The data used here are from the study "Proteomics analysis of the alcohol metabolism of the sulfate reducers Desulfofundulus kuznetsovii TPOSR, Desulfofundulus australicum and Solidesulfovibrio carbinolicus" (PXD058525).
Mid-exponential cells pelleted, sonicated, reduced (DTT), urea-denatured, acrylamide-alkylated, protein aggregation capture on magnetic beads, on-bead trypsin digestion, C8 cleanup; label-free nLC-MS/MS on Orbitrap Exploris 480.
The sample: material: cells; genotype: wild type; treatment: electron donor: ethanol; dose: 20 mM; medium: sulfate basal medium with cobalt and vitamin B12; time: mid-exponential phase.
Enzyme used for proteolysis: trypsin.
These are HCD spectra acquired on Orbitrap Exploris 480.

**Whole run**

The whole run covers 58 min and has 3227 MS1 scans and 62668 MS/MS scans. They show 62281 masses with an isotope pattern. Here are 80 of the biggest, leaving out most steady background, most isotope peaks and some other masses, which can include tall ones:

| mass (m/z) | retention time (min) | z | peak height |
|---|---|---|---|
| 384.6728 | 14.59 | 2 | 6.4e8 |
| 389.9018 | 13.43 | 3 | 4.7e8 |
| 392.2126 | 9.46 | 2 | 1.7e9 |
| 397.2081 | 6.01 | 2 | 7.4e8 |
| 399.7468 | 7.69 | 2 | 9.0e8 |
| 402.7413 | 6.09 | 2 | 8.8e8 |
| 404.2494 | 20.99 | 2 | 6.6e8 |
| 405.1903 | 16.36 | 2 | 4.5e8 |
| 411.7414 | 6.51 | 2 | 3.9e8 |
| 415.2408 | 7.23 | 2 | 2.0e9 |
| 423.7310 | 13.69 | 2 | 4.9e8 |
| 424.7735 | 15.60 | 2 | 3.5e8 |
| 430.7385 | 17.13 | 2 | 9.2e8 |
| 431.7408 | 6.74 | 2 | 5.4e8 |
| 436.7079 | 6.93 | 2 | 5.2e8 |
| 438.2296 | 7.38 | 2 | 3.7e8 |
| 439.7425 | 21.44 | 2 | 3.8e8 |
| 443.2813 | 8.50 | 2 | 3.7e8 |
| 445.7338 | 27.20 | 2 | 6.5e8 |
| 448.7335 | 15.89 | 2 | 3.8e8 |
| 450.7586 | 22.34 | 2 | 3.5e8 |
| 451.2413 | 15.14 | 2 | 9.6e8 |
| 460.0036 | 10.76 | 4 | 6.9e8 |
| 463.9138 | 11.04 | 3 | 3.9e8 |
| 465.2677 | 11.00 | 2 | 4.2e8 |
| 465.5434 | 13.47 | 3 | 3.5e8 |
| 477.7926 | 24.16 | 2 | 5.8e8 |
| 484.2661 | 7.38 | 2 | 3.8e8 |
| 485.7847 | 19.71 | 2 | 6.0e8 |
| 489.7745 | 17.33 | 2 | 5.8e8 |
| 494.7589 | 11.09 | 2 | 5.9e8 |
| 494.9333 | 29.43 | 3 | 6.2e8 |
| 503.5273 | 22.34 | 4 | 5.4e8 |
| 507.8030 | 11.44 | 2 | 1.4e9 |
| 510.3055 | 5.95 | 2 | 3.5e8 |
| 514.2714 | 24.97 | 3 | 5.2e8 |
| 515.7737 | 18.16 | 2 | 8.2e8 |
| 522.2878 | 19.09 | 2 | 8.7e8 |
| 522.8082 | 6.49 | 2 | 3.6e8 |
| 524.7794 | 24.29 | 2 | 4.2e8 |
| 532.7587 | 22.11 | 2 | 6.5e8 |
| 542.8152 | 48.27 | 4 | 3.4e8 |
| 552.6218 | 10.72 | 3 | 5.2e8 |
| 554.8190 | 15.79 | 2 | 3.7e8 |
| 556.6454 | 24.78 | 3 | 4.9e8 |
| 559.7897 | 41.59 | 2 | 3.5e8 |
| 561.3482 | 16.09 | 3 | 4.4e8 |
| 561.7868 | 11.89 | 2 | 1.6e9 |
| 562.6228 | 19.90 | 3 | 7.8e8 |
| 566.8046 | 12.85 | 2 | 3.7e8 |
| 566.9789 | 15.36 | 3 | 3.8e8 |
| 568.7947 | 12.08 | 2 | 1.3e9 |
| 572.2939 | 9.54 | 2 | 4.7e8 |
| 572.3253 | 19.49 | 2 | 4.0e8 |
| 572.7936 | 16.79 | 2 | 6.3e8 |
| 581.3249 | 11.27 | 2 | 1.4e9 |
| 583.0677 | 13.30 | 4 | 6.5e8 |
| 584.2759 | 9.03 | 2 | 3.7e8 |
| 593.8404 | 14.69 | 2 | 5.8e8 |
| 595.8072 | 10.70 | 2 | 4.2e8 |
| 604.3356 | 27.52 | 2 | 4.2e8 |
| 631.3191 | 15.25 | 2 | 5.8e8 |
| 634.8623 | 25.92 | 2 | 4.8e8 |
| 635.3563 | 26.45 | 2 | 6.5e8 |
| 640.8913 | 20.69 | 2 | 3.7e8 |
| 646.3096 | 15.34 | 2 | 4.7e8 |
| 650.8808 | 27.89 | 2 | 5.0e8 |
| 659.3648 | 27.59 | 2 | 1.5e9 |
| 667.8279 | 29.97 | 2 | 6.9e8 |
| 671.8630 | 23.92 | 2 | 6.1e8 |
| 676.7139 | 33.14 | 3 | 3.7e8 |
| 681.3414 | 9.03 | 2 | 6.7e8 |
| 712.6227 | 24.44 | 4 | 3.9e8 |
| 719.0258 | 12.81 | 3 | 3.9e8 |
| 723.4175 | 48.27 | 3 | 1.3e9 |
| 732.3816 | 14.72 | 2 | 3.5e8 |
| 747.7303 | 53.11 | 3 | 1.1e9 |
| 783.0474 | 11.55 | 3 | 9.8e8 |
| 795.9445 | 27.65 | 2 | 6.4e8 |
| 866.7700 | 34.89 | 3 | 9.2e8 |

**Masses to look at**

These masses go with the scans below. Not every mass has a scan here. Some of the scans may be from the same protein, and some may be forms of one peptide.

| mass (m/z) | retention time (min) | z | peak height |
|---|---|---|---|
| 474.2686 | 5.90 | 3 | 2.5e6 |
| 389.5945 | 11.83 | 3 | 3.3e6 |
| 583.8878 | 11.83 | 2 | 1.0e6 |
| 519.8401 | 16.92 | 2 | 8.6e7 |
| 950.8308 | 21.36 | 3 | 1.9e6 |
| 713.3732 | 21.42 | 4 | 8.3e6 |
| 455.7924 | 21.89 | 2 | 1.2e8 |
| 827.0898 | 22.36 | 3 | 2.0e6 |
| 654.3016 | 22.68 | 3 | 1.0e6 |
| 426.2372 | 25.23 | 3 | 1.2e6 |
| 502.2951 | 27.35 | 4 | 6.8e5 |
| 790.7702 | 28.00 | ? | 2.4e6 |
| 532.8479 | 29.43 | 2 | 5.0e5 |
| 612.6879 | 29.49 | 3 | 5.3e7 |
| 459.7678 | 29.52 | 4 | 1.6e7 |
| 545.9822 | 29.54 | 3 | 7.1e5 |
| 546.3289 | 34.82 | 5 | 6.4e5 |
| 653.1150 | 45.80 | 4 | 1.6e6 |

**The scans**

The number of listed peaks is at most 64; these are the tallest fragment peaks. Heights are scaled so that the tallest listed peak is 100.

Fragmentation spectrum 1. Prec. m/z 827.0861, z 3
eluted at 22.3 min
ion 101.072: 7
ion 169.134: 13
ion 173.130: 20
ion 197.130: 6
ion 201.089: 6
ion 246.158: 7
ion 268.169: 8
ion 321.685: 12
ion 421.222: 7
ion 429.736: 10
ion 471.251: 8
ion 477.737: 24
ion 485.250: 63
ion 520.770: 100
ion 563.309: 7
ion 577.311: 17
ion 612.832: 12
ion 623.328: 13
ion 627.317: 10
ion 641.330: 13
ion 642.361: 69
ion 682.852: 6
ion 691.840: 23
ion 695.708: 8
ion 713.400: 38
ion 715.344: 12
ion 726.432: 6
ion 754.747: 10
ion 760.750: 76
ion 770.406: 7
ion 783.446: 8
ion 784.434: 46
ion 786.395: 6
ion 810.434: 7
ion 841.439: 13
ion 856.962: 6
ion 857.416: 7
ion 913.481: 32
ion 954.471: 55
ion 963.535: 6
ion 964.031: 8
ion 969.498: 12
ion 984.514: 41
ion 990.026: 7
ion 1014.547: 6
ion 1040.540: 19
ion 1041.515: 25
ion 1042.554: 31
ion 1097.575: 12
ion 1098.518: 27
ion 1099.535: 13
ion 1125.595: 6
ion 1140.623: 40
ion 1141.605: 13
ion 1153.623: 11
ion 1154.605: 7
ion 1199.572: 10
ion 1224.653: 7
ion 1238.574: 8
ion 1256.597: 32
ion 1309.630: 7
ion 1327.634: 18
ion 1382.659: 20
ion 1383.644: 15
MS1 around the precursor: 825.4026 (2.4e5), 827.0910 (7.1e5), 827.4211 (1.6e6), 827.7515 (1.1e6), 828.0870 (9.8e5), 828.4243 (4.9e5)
Proposed peptide: VSVVRQGGPEDEEIAEAAPVAEAR, good
Annotation: 101.072 -> immonium Q; 246.158 -> y2; 268.169 -> b3-H2O; 321.685 -> y6²⁺; 627.317 -> b12²⁺; 642.361 -> y6; 691.840 -> b13²⁺; 713.400 -> y7; 726.432 -> b7; 783.446 -> b8; 784.434 -> y8; 913.481 -> y9; 984.514 -> y10; 1097.575 -> y11; 1382.659 -> b13

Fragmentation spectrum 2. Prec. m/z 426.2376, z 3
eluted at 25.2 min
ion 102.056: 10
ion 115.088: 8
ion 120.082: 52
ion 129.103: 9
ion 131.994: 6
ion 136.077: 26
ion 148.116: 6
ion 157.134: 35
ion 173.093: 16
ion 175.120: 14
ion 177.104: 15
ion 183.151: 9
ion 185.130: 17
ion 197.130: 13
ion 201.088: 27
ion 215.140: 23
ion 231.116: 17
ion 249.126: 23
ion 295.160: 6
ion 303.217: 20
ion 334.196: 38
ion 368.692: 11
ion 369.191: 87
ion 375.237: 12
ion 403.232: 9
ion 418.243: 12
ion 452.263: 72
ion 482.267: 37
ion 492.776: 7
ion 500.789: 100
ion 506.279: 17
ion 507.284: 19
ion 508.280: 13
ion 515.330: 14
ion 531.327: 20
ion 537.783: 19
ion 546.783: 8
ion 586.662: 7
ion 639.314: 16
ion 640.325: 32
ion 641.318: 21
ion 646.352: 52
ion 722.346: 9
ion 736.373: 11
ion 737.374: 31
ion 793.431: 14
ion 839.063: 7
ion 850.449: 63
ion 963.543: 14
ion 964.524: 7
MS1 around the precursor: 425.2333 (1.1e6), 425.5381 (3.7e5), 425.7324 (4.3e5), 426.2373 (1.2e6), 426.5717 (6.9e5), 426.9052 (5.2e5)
Proposed peptide: LAELGFDIDRK, firm
Annotation: 102.056 -> immonium E; 120.082 -> immonium F; 129.103 -> y1-H2O; 157.134 -> a2; 185.130 -> b2; 303.217 -> y2; 418.243 -> y3; 482.267 -> y8²⁺; 531.327 -> y4; 537.783 -> y9-H2O²⁺; 546.783 -> y9²⁺; 646.352 -> y5; 793.431 -> y6; 850.449 -> y7; 963.543 -> y8

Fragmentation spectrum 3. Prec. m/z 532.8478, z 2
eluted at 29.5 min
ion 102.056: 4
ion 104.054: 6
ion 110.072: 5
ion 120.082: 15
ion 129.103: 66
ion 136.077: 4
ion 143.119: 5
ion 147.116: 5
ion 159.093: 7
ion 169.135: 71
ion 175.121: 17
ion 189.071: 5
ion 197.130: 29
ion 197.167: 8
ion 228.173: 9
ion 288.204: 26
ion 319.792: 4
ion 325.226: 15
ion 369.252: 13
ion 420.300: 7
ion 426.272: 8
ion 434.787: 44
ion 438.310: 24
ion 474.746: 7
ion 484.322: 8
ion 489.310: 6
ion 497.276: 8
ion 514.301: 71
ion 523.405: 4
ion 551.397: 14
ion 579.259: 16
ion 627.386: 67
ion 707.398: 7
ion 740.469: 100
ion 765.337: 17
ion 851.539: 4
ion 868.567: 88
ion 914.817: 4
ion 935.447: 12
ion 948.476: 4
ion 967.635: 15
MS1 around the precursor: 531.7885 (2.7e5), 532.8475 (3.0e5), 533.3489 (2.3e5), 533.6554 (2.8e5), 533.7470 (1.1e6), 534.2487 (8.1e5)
Proposed peptide: PVKLLPELR, firm
Annotation: 102.056 -> immonium E; 169.135 -> a2; 175.121 -> y1; 197.130 -> b2; 228.173 -> internal-VK; 288.204 -> y2; 325.226 -> b3; 420.300 -> b4-H2O; 426.272 -> y7-NH3²⁺; 434.787 -> y7²⁺; 438.310 -> b4; 484.322 -> y8²⁺; 497.276 -> y4-NH3; 514.301 -> y4; 551.397 -> b5; 627.386 -> y5; 740.469 -> y6; 851.539 -> y7-NH3; 868.567 -> y7; 967.635 -> y8

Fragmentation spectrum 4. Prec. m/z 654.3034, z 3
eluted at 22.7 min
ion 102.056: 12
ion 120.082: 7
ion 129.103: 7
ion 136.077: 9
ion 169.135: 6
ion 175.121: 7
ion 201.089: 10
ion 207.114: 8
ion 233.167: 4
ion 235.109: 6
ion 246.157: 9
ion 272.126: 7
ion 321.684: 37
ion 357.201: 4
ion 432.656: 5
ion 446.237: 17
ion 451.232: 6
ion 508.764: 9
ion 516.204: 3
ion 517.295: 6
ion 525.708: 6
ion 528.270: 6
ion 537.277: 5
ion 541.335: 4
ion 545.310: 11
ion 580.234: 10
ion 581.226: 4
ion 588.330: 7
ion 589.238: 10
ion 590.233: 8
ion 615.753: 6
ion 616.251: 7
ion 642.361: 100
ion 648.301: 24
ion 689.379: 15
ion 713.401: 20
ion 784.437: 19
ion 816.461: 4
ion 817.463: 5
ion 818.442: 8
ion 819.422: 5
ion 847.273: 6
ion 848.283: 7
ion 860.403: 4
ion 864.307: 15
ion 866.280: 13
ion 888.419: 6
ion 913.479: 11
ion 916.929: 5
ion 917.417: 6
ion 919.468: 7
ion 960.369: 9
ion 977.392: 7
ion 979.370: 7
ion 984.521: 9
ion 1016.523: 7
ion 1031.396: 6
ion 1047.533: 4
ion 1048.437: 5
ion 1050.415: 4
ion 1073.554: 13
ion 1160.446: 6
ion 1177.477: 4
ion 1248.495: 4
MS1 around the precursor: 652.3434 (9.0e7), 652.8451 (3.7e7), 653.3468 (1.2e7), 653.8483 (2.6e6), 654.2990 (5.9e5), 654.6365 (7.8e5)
Compared with scan 1, this peptide measures about 518.35 Da lighter. Recurring here: that scan's y2, y6, y6²⁺, y7, y8, y9 and y10. Moved by the same mass: that scan's b13 to 864.307 (b8 here).
Proposed peptide: QGGPEDEEIAEAAPVAEAR and a sodium ion in place of a proton (+21.982 Da), position not fixed by the fragments, good
Annotation: 102.056 -> immonium E; 175.121 -> y1; 201.089 -> internal-AE; 246.157 -> y2; 272.126 -> internal-AEA; 321.684 -> y6²⁺; 357.201 -> y7²⁺; 446.237 -> y4; 545.310 -> y5; 642.361 -> y6; 648.301 -> prec-H2O³⁺; 713.401 -> y7; 784.437 -> y8; 847.273 -> b8-NH3; 864.307 -> b8; 888.419 -> y17²⁺; 913.479 -> y9; 916.929 -> y18²⁺; 960.369 -> b9-NH3; 977.392 -> b9; 984.521 -> y10; 1031.396 -> b10-NH3; 1048.437 -> b10; 1160.446 -> b11-NH3; 1177.477 -> b11; 1248.495 -> b12

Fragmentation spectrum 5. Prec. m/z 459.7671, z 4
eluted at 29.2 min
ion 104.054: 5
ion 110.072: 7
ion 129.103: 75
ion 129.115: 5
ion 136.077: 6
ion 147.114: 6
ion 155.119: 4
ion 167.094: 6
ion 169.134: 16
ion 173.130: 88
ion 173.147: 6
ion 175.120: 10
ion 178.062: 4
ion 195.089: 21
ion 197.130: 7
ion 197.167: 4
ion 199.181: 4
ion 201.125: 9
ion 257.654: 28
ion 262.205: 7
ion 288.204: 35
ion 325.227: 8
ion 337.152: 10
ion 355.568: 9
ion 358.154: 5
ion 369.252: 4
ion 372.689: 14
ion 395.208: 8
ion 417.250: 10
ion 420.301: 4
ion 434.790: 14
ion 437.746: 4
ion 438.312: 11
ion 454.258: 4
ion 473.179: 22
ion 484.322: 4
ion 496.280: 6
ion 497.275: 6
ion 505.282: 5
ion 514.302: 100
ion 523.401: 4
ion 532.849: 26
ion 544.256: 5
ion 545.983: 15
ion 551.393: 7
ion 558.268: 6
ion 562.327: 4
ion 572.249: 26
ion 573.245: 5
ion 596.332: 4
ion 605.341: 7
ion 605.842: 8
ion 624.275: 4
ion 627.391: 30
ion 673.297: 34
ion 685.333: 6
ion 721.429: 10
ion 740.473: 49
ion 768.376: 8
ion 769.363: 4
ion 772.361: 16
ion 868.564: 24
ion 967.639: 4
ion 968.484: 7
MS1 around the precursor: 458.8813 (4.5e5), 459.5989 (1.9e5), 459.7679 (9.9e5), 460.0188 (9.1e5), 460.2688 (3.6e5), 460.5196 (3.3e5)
Against scan 3, this peptide measures about 771.36 Da heavier. Shared peaks include scan 3's y2, y4, y5, y6, y7, y7²⁺, y8 and y8²⁺. Shifted by that mass: scan 3's b2 to 968.484 (b9 here).
Proposed peptide: SLGHYDVPVKLLPELR, firm
Annotation: 110.072 -> immonium H; 129.115 -> immonium R; 136.077 -> immonium Y; 167.094 -> internal-GH-CO; 169.134 -> internal-VP-CO; 173.130 -> a2; 175.120 -> y1; 195.089 -> internal-GH; 197.130 -> internal-VP; 201.125 -> b2; 257.654 -> y4²⁺; 288.204 -> y2; 325.227 -> internal-PVK; 337.152 -> b6²⁺; 355.568 -> y9³⁺; 358.154 -> internal-GHY; 395.208 -> b4; 417.250 -> y3; 434.790 -> y7²⁺; 438.312 -> internal-PVKL; 473.179 -> internal-GHYD; 484.322 -> y8²⁺; 497.275 -> y4-NH3; 514.302 -> y4; 532.849 -> y9²⁺; 545.983 -> y14³⁺; 551.393 -> internal-PVKLL; 558.268 -> b5; 596.332 -> b11-H2O²⁺; 605.341 -> b11²⁺; 605.842 -> b11²⁺+i; 627.391 -> y5; 673.297 -> b6; 721.429 -> y12²⁺; 740.473 -> y6; 772.361 -> b7; 868.564 -> y7; 967.639 -> y8; 968.484 -> b9

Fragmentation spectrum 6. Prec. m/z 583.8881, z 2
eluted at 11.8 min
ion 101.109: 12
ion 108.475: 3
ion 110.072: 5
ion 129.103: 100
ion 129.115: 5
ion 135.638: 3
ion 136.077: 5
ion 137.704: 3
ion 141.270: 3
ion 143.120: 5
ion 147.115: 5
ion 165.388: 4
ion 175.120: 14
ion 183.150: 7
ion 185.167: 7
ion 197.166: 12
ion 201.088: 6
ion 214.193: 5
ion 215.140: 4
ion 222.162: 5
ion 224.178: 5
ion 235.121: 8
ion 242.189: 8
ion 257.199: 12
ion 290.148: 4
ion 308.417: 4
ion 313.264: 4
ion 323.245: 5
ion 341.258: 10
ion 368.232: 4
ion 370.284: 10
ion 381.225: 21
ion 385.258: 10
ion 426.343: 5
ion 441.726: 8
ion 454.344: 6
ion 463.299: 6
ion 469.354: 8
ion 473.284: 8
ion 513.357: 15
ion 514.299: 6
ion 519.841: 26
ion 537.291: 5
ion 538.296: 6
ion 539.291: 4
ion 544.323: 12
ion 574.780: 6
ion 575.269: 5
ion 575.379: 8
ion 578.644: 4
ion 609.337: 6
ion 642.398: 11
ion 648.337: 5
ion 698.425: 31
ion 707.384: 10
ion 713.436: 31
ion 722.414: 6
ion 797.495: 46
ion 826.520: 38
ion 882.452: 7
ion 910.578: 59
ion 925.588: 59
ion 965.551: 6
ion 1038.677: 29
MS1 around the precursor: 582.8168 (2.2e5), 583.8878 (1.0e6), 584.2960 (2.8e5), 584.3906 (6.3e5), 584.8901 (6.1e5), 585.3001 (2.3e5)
Proposed peptide: KKIVLAEPIR, firm
Annotation: 101.109 -> a1; 129.115 -> immonium R; 175.120 -> y1; 257.199 -> b2; 341.258 -> internal-KIV; 368.232 -> y3-NH3; 370.284 -> b3; 385.258 -> y3; 454.344 -> internal-KIVL; 469.354 -> b4; 514.299 -> y4; 519.841 -> y9²⁺; 575.379 -> prec-NH3²⁺; 698.425 -> y6; 797.495 -> y7; 910.578 -> y8; 1038.677 -> y9

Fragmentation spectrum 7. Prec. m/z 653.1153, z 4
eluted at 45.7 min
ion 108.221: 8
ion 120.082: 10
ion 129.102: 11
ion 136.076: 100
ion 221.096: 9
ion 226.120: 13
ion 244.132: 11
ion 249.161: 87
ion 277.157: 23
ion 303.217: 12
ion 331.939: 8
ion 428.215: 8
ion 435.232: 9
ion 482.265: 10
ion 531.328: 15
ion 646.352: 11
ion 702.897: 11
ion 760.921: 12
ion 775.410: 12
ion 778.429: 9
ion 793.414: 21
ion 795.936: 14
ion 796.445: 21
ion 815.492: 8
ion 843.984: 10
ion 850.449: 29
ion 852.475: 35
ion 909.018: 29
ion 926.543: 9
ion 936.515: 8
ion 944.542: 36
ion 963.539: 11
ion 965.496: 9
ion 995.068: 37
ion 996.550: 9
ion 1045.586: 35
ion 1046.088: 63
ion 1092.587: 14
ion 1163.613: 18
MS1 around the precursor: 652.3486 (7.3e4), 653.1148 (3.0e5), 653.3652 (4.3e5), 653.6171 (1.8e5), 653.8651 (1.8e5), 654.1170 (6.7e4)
Against scan 2, this peptide measures about 1332.74 Da heavier. Recurring here: that scan's y2, y4, y5, y7, y8 and y8²⁺.
Proposed peptide: LYGSVTTAIIADKLAELGFDIDRK, firm
Annotation: 120.082 -> immonium F; 129.102 -> y1-H2O; 136.076 -> immonium Y; 221.096 -> internal-YG; 244.132 -> internal-DK; 249.161 -> a2; 277.157 -> b2; 303.217 -> y2; 482.265 -> y8²⁺; 531.328 -> y4; 646.352 -> y5; 702.897 -> y12²⁺; 775.410 -> b8-H2O; 778.429 -> y22³⁺; 793.414 -> b8; 795.936 -> y14²⁺; 850.449 -> y7; 852.475 -> y15²⁺; 909.018 -> b18²⁺; 944.542 -> y17²⁺; 963.539 -> y8; 995.068 -> y18²⁺; 1045.586 -> y19²⁺; 1046.088 -> y19²⁺+i; 1092.587 -> y9; 1163.613 -> y10

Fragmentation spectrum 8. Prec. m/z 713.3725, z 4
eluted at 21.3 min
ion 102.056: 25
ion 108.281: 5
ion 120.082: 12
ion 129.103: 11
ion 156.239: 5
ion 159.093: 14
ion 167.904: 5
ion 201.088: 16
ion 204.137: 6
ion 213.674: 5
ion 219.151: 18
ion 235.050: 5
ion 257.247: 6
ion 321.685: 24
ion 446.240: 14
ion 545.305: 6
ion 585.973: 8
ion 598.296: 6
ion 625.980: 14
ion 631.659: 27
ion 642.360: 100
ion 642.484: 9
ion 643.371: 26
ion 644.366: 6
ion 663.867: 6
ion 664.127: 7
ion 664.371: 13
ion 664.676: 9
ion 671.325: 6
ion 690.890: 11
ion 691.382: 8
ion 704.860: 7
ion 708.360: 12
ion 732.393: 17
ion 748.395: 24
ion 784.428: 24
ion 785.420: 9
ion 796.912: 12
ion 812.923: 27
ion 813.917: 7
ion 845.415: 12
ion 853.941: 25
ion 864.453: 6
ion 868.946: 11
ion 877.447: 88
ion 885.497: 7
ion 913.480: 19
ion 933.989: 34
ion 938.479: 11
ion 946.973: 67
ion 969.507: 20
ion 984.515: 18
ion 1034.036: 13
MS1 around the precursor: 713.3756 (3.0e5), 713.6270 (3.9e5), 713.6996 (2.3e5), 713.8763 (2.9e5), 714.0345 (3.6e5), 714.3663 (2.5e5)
Relative to scan 1, this peptide measures about 371.22 Da heavier. Shared peaks include that scan's y6, y6²⁺, y8, y9 and y10. Moved by the same mass, divided by the ion's charge: scan 1's b12²⁺ to 812.923 (b16²⁺ here), b13²⁺ to 877.447 (b17²⁺ here).
Proposed peptide: GSVKVSVVRQGGPEDEEIAEAAPVAEAR, good
Annotation: 102.056 -> immonium E; 201.088 -> internal-AE; 321.685 -> y6²⁺; 446.240 -> y4; 545.305 -> y5; 642.360 -> y6; 690.890 -> b14²⁺; 748.395 -> b15²⁺; 784.428 -> y8; 812.923 -> b16²⁺; 877.447 -> b17²⁺; 913.480 -> y9; 933.989 -> b18²⁺; 969.507 -> b19²⁺; 984.515 -> y10; 1034.036 -> b20²⁺

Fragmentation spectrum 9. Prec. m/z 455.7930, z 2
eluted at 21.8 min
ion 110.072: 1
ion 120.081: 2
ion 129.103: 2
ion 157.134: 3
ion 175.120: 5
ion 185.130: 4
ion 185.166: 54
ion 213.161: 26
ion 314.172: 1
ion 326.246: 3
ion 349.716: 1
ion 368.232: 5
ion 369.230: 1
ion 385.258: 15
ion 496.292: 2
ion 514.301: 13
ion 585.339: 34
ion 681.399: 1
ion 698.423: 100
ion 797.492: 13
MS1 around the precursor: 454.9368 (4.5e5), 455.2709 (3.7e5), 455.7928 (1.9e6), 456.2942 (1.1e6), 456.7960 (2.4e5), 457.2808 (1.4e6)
Compared with scan 6, this peptide measures about 256.19 Da lighter. Shared peaks include scan 6's y1, y3, y4, y6 and y7. Moved by the same mass: scan 6's b4 to 213.161 (b2 here).
Proposed peptide: IVLAEPIR, firm
Annotation: 157.134 -> internal-LA-CO; 175.120 -> y1; 185.130 -> internal-LA; 185.166 -> a2; 213.161 -> b2; 314.172 -> internal-LAE; 326.246 -> b3; 349.716 -> y6²⁺; 368.232 -> y3-NH3; 385.258 -> y3; 496.292 -> y4-H2O; 514.301 -> y4; 585.339 -> y5; 681.399 -> y6-NH3; 698.423 -> y6; 797.492 -> y7

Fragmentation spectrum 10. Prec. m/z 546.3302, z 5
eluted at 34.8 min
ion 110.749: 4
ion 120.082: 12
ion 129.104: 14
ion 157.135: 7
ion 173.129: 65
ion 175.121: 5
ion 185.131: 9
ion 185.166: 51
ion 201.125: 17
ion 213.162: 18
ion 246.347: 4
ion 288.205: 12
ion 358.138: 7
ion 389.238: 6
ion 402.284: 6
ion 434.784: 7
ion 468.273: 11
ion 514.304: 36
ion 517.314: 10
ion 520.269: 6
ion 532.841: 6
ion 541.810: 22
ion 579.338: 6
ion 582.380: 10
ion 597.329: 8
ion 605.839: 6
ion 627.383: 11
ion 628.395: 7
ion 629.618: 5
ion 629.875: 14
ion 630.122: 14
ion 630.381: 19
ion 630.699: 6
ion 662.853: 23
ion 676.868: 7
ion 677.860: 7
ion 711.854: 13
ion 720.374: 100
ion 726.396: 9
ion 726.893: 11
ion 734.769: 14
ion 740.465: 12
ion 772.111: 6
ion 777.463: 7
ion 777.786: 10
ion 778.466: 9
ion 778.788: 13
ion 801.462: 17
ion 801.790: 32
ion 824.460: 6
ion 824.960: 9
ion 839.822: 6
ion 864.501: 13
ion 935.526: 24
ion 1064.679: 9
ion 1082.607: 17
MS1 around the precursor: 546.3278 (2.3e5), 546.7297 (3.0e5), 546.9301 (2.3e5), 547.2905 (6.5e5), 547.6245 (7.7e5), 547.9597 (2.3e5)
Relative to scan 5, this peptide measures about 891.58 Da heavier. Shared peaks include that scan's y1, y2, y4, y5, y6, y7²⁺ and y9²⁺.
Proposed peptide: IVLAEPIRSLGHYDVPVKLLPELR, firm
Annotation: 175.121 -> y1; 185.166 -> a2; 213.162 -> b2; 288.205 -> y2; 434.784 -> y7²⁺; 514.304 -> y4; 532.841 -> y9²⁺; 582.380 -> y10²⁺; 627.383 -> y5; 734.769 -> y19³⁺; 740.465 -> y6; 777.786 -> y20³⁺; 801.462 -> y21³⁺; 801.790 -> y21³⁺+i; 1064.679 -> y9

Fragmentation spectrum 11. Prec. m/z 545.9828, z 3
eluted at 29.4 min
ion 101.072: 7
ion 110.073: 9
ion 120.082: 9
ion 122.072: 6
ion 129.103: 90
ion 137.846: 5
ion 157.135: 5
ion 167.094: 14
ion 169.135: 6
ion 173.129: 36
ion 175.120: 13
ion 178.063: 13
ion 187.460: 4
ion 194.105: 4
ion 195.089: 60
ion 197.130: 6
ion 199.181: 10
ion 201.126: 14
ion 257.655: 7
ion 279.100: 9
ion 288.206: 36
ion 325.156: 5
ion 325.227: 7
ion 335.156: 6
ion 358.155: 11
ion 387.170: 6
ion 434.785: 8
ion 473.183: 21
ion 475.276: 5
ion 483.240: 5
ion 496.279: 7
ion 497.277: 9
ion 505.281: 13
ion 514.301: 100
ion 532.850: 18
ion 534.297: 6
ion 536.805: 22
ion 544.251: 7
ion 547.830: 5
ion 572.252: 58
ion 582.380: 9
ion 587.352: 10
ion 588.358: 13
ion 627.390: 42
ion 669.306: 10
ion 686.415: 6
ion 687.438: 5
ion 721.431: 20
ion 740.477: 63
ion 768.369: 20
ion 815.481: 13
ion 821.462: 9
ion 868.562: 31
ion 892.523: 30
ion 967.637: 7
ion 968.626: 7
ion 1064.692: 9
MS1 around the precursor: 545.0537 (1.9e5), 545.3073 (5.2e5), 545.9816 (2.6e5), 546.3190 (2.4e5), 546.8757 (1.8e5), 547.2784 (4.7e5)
Against scan 5, this peptide measures about 200.11 Da lighter. The two peak together, so the shorter may have broken off the longer in the ion source. Recurring here: scan 5's y4²⁺, y5, y6, y7, y7²⁺, y8, y9²⁺ and y12²⁺. Moved by the same mass: scan 5's b4 to 195.089 (b2 here), b5 to 358.155 (b3 here), b6 to 473.183 (b4 here), b7 to 572.252 (b5 here), b9 to 768.369 (b7 here).
Proposed peptide: GHYDVPVKLLPELR, firm
Annotation: 110.073 -> immonium H; 167.094 -> a2; 169.135 -> internal-VP-CO; 175.120 -> y1; 195.089 -> b2; 197.130 -> internal-VP; 257.655 -> y4²⁺; 279.100 -> internal-YD; 288.206 -> y2; 325.227 -> internal-PVK; 335.156 -> b6²⁺; 358.155 -> b3; 434.785 -> y7²⁺; 473.183 -> b4; 496.279 -> b9-H2O²⁺; 497.277 -> y4-NH3; 505.281 -> b9²⁺; 514.301 -> y4; 532.850 -> y9²⁺; 572.252 -> b5; 582.380 -> y10²⁺; 627.390 -> y5; 669.306 -> b6; 721.431 -> y12²⁺; 740.477 -> y6; 768.369 -> b7; 868.562 -> y7; 967.637 -> y8; 1064.692 -> y9

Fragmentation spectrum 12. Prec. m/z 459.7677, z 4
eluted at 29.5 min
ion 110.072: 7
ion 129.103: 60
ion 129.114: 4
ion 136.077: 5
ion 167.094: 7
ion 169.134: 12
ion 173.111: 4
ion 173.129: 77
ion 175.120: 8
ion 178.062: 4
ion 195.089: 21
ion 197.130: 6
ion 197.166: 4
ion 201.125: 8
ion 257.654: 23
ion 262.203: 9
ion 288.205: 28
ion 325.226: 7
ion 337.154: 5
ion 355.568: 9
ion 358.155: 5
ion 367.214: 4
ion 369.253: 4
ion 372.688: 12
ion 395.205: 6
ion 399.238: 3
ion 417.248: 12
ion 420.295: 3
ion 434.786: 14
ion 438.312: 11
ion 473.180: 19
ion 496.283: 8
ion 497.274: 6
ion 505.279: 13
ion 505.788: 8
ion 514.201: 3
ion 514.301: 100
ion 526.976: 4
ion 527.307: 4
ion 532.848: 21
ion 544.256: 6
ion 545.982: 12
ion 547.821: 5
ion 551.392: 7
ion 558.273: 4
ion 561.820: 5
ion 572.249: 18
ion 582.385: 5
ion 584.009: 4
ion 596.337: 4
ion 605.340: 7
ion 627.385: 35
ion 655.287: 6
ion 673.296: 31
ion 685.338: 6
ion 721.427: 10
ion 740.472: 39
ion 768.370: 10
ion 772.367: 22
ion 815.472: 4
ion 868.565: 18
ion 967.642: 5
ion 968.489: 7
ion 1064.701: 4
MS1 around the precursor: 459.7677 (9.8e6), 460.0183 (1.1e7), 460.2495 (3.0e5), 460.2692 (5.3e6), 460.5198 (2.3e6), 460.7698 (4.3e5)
The same precursor as scan 5 and at about the same time. The peaks in common include scan 5's y6, y7, y7²⁺, y8, y9²⁺, y9³⁺, y12²⁺ and y14³⁺.
Proposed peptide: SLGHYDVPVKLLPELR, firm
Annotation: 110.072 -> immonium H; 129.114 -> immonium R; 136.077 -> immonium Y; 167.094 -> internal-GH-CO; 169.134 -> internal-VP-CO; 173.129 -> a2; 175.120 -> y1; 195.089 -> internal-GH; 197.130 -> internal-VP; 201.125 -> b2; 257.654 -> y4²⁺; 288.205 -> y2; 325.226 -> internal-PVK; 337.154 -> b6²⁺; 355.568 -> y9³⁺; 358.155 -> internal-GHY; 367.214 -> a4; 395.205 -> b4; 399.238 -> y3-H2O; 417.248 -> y3; 434.786 -> y7²⁺; 438.312 -> internal-PVKL; 473.180 -> internal-GHYD; 497.274 -> y4-NH3; 514.301 -> y4; 526.976 -> y13³⁺; 527.307 -> y13³⁺+i; 532.848 -> y9²⁺; 545.982 -> y14³⁺; 551.392 -> internal-PVKLL; 558.273 -> b5; 582.385 -> y10²⁺; 596.337 -> b11-H2O²⁺; 605.340 -> b11²⁺; 627.385 -> y5; 655.287 -> b6-H2O; 673.296 -> b6; 721.427 -> y12²⁺; 740.472 -> y6; 772.367 -> b7; 868.565 -> y7; 967.642 -> y8; 968.489 -> b9

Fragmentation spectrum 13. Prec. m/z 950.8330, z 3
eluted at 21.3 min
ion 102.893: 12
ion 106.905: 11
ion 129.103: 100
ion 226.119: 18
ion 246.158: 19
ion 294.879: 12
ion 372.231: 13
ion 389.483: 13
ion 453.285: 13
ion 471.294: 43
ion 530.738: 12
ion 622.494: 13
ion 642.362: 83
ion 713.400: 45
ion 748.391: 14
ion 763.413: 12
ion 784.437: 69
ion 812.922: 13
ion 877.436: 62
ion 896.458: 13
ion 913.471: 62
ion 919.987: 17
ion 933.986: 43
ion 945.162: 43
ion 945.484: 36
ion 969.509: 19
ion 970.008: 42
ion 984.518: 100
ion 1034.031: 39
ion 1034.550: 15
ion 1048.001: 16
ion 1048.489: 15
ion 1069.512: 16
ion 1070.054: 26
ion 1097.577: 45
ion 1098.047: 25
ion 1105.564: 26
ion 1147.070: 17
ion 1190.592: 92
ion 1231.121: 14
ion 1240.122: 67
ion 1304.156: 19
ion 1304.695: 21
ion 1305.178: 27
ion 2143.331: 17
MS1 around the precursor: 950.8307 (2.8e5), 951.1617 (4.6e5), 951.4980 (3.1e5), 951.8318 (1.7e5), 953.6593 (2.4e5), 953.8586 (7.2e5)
The same neutral mass as scan 8, in a different charge state and at about the same time. The peaks in common include scan 8's b17²⁺, b18²⁺, b19²⁺, b20²⁺, y6, y8, y9 and y10.
Proposed peptide: GSVKVSVVRQGGPEDEEIAEAAPVAEAR, firm
Annotation: 226.119 -> b3-H2O; 246.158 -> y2; 372.231 -> b4; 453.285 -> b5-H2O; 471.294 -> b5; 642.362 -> y6; 713.400 -> y7; 748.391 -> b15²⁺; 784.437 -> y8; 812.922 -> b16²⁺; 877.436 -> b17²⁺; 896.458 -> y9-NH3; 913.471 -> y9; 933.986 -> b18²⁺; 945.162 -> prec-NH3³⁺; 969.509 -> b19²⁺; 970.008 -> b19²⁺+i; 984.518 -> y10; 1034.031 -> b20²⁺; 1048.001 -> y20²⁺; 1097.577 -> y11; 1147.070 -> y22²⁺; 1190.592 -> y23²⁺; 1231.121 -> y24-H2O²⁺; 1240.122 -> y24²⁺; 1304.156 -> y25²⁺

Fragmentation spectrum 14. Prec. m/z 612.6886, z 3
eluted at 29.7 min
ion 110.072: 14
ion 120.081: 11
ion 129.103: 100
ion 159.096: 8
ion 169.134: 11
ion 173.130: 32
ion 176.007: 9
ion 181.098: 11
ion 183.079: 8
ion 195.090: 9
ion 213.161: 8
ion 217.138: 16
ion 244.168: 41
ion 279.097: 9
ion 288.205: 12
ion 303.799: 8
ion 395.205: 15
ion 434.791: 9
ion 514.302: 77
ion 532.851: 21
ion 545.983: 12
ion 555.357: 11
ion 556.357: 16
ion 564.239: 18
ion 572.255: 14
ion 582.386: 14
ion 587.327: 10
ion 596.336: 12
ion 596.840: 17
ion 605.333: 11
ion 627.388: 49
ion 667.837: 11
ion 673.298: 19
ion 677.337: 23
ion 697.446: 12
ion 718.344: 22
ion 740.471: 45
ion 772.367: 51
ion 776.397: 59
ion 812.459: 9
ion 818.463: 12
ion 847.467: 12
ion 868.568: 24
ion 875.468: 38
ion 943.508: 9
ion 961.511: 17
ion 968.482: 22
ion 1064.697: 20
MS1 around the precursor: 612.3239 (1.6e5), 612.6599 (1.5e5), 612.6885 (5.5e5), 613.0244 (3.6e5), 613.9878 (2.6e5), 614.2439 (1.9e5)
Same neutral mass as scan 12, in a different charge state and at about the same time. Shared peaks include scan 12's y4, y5, y6, y7, y7²⁺, y9²⁺, y10²⁺ and y14³⁺.
Proposed peptide: SLGHYDVPVKLLPELR, firm
Annotation: 110.072 -> immonium H; 173.130 -> a2; 195.090 -> internal-GH; 279.097 -> internal-YD; 288.205 -> y2; 395.205 -> b4; 434.791 -> y7²⁺; 514.302 -> y4; 532.851 -> y9²⁺; 545.983 -> y14³⁺; 582.386 -> y10²⁺; 596.336 -> b11-H2O²⁺; 596.840 -> b11-H2O²⁺+i; 605.333 -> b11²⁺; 627.388 -> y5; 673.298 -> b6; 740.471 -> y6; 772.367 -> b7; 818.463 -> y14²⁺; 868.568 -> y7; 968.482 -> b9; 1064.697 -> y9

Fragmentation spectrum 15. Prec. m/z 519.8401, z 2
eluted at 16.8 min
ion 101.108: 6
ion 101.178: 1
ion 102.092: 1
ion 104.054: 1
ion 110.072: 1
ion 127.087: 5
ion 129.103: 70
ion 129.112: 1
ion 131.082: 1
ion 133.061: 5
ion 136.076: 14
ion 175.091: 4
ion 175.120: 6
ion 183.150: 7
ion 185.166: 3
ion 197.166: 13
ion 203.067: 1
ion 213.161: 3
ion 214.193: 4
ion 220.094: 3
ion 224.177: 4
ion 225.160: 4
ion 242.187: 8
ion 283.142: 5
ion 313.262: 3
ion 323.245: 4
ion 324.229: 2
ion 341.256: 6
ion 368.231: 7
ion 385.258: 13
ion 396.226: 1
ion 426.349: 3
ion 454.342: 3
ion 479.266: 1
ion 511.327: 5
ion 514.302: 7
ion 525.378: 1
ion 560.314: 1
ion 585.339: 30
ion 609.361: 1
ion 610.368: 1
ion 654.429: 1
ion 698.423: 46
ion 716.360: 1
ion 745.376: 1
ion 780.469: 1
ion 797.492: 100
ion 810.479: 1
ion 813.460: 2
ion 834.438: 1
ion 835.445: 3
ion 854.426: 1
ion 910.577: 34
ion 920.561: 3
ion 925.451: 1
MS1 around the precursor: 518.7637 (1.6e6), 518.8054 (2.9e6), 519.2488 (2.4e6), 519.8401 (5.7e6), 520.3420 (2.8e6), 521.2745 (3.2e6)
Relative to scan 9, this peptide measures about 128.09 Da heavier. Shared peaks include that scan's y1, y3, y4, y5, y6 and y7. Shifted by that mass: that scan's b2 to 341.256 (b3 here), b3 to 454.342 (b4 here).
Proposed peptide: KIVLAEPIR, firm
Annotation: 101.108 -> a1; 129.112 -> immonium R; 175.120 -> y1; 185.166 -> internal-IV-CO; 213.161 -> internal-IV; 214.193 -> a2; 224.177 -> b2-H2O; 225.160 -> b2-NH3; 242.187 -> b2; 313.262 -> a3; 323.245 -> b3-H2O; 324.229 -> b3-NH3; 341.256 -> b3; 368.231 -> y3-NH3; 385.258 -> y3; 426.349 -> a4; 454.342 -> b4; 511.327 -> prec-NH3²⁺; 514.302 -> y4; 525.378 -> b5; 585.339 -> y5; 698.423 -> y6; 780.469 -> y7-NH3; 797.492 -> y7; 910.577 -> y8

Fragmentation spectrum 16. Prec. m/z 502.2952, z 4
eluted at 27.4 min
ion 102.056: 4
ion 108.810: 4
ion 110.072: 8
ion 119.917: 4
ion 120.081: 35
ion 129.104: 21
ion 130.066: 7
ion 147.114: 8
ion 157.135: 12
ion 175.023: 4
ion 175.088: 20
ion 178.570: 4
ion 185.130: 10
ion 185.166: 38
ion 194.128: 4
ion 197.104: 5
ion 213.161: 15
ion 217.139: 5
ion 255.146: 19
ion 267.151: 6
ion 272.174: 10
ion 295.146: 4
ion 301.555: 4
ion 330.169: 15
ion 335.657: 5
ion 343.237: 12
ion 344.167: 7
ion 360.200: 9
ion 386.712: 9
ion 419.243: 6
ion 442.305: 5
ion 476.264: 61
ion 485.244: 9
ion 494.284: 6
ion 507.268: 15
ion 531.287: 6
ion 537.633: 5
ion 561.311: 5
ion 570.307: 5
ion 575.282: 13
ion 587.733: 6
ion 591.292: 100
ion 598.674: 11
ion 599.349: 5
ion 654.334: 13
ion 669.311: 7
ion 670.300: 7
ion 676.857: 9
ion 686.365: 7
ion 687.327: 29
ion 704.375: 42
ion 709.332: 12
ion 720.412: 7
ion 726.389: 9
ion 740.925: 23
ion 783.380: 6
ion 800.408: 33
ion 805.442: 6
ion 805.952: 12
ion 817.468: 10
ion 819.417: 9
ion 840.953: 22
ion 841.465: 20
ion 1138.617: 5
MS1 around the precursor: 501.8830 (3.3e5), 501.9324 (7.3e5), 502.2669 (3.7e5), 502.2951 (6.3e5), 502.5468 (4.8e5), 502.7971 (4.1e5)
Proposed peptide: IVLAEPIRSLGHYDVPVK, good
Annotation: 102.056 -> immonium E; 110.072 -> immonium H; 129.104 -> y1-H2O; 147.114 -> y1; 185.166 -> a2; 213.161 -> b2; 343.237 -> y3; 442.305 -> y4; 494.284 -> y13³⁺; 598.674 -> y16³⁺; 740.925 -> y13²⁺; 805.442 -> y14²⁺

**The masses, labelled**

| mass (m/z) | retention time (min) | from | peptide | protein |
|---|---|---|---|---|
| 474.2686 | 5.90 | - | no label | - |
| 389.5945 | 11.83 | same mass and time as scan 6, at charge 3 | KKIVLAEPIR | rplI |
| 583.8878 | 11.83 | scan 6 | KKIVLAEPIR | rplI |
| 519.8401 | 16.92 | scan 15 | KIVLAEPIR | rplI |
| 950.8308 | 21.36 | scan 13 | GSVKVSVVRQGGPEDEEIAEAAPVAEAR | rplI |
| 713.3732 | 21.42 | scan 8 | GSVKVSVVRQGGPEDEEIAEAAPVAEAR | rplI |
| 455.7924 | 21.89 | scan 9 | IVLAEPIR | rplI |
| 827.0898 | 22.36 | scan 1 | VSVVRQGGPEDEEIAEAAPVAEAR | rplI |
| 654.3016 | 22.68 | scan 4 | QGGPEDEEIAEAAPVAEAR and a sodium ion in place of a proton (+21.982 Da), position not fixed by the fragments | rplI |
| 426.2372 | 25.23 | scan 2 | LAELGFDIDRK | rplI |
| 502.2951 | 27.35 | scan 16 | IVLAEPIRSLGHYDVPVK | rplI |
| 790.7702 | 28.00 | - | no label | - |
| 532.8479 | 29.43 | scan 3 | PVKLLPELR | rplI |
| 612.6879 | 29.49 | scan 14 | SLGHYDVPVKLLPELR | rplI |
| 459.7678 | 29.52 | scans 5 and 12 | SLGHYDVPVKLLPELR | rplI |
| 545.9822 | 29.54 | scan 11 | GHYDVPVKLLPELR | rplI |
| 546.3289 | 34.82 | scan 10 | IVLAEPIRSLGHYDVPVKLLPELR | rplI |
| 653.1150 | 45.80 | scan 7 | LYGSVTTAIIADKLAELGFDIDRK | rplI |

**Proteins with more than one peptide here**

- Scans 1, 2, 3, 4, 5, 6, 7, 8, 9, 10, 11, 12, 13, 14, 15 and 16: 13 peptides of Large ribosomal subunit protein bL9 (rplI, A0A4P6HLC9, Solidesulfovibrio carbinolicus). These scans cover residues 89-165 of its 177 residues.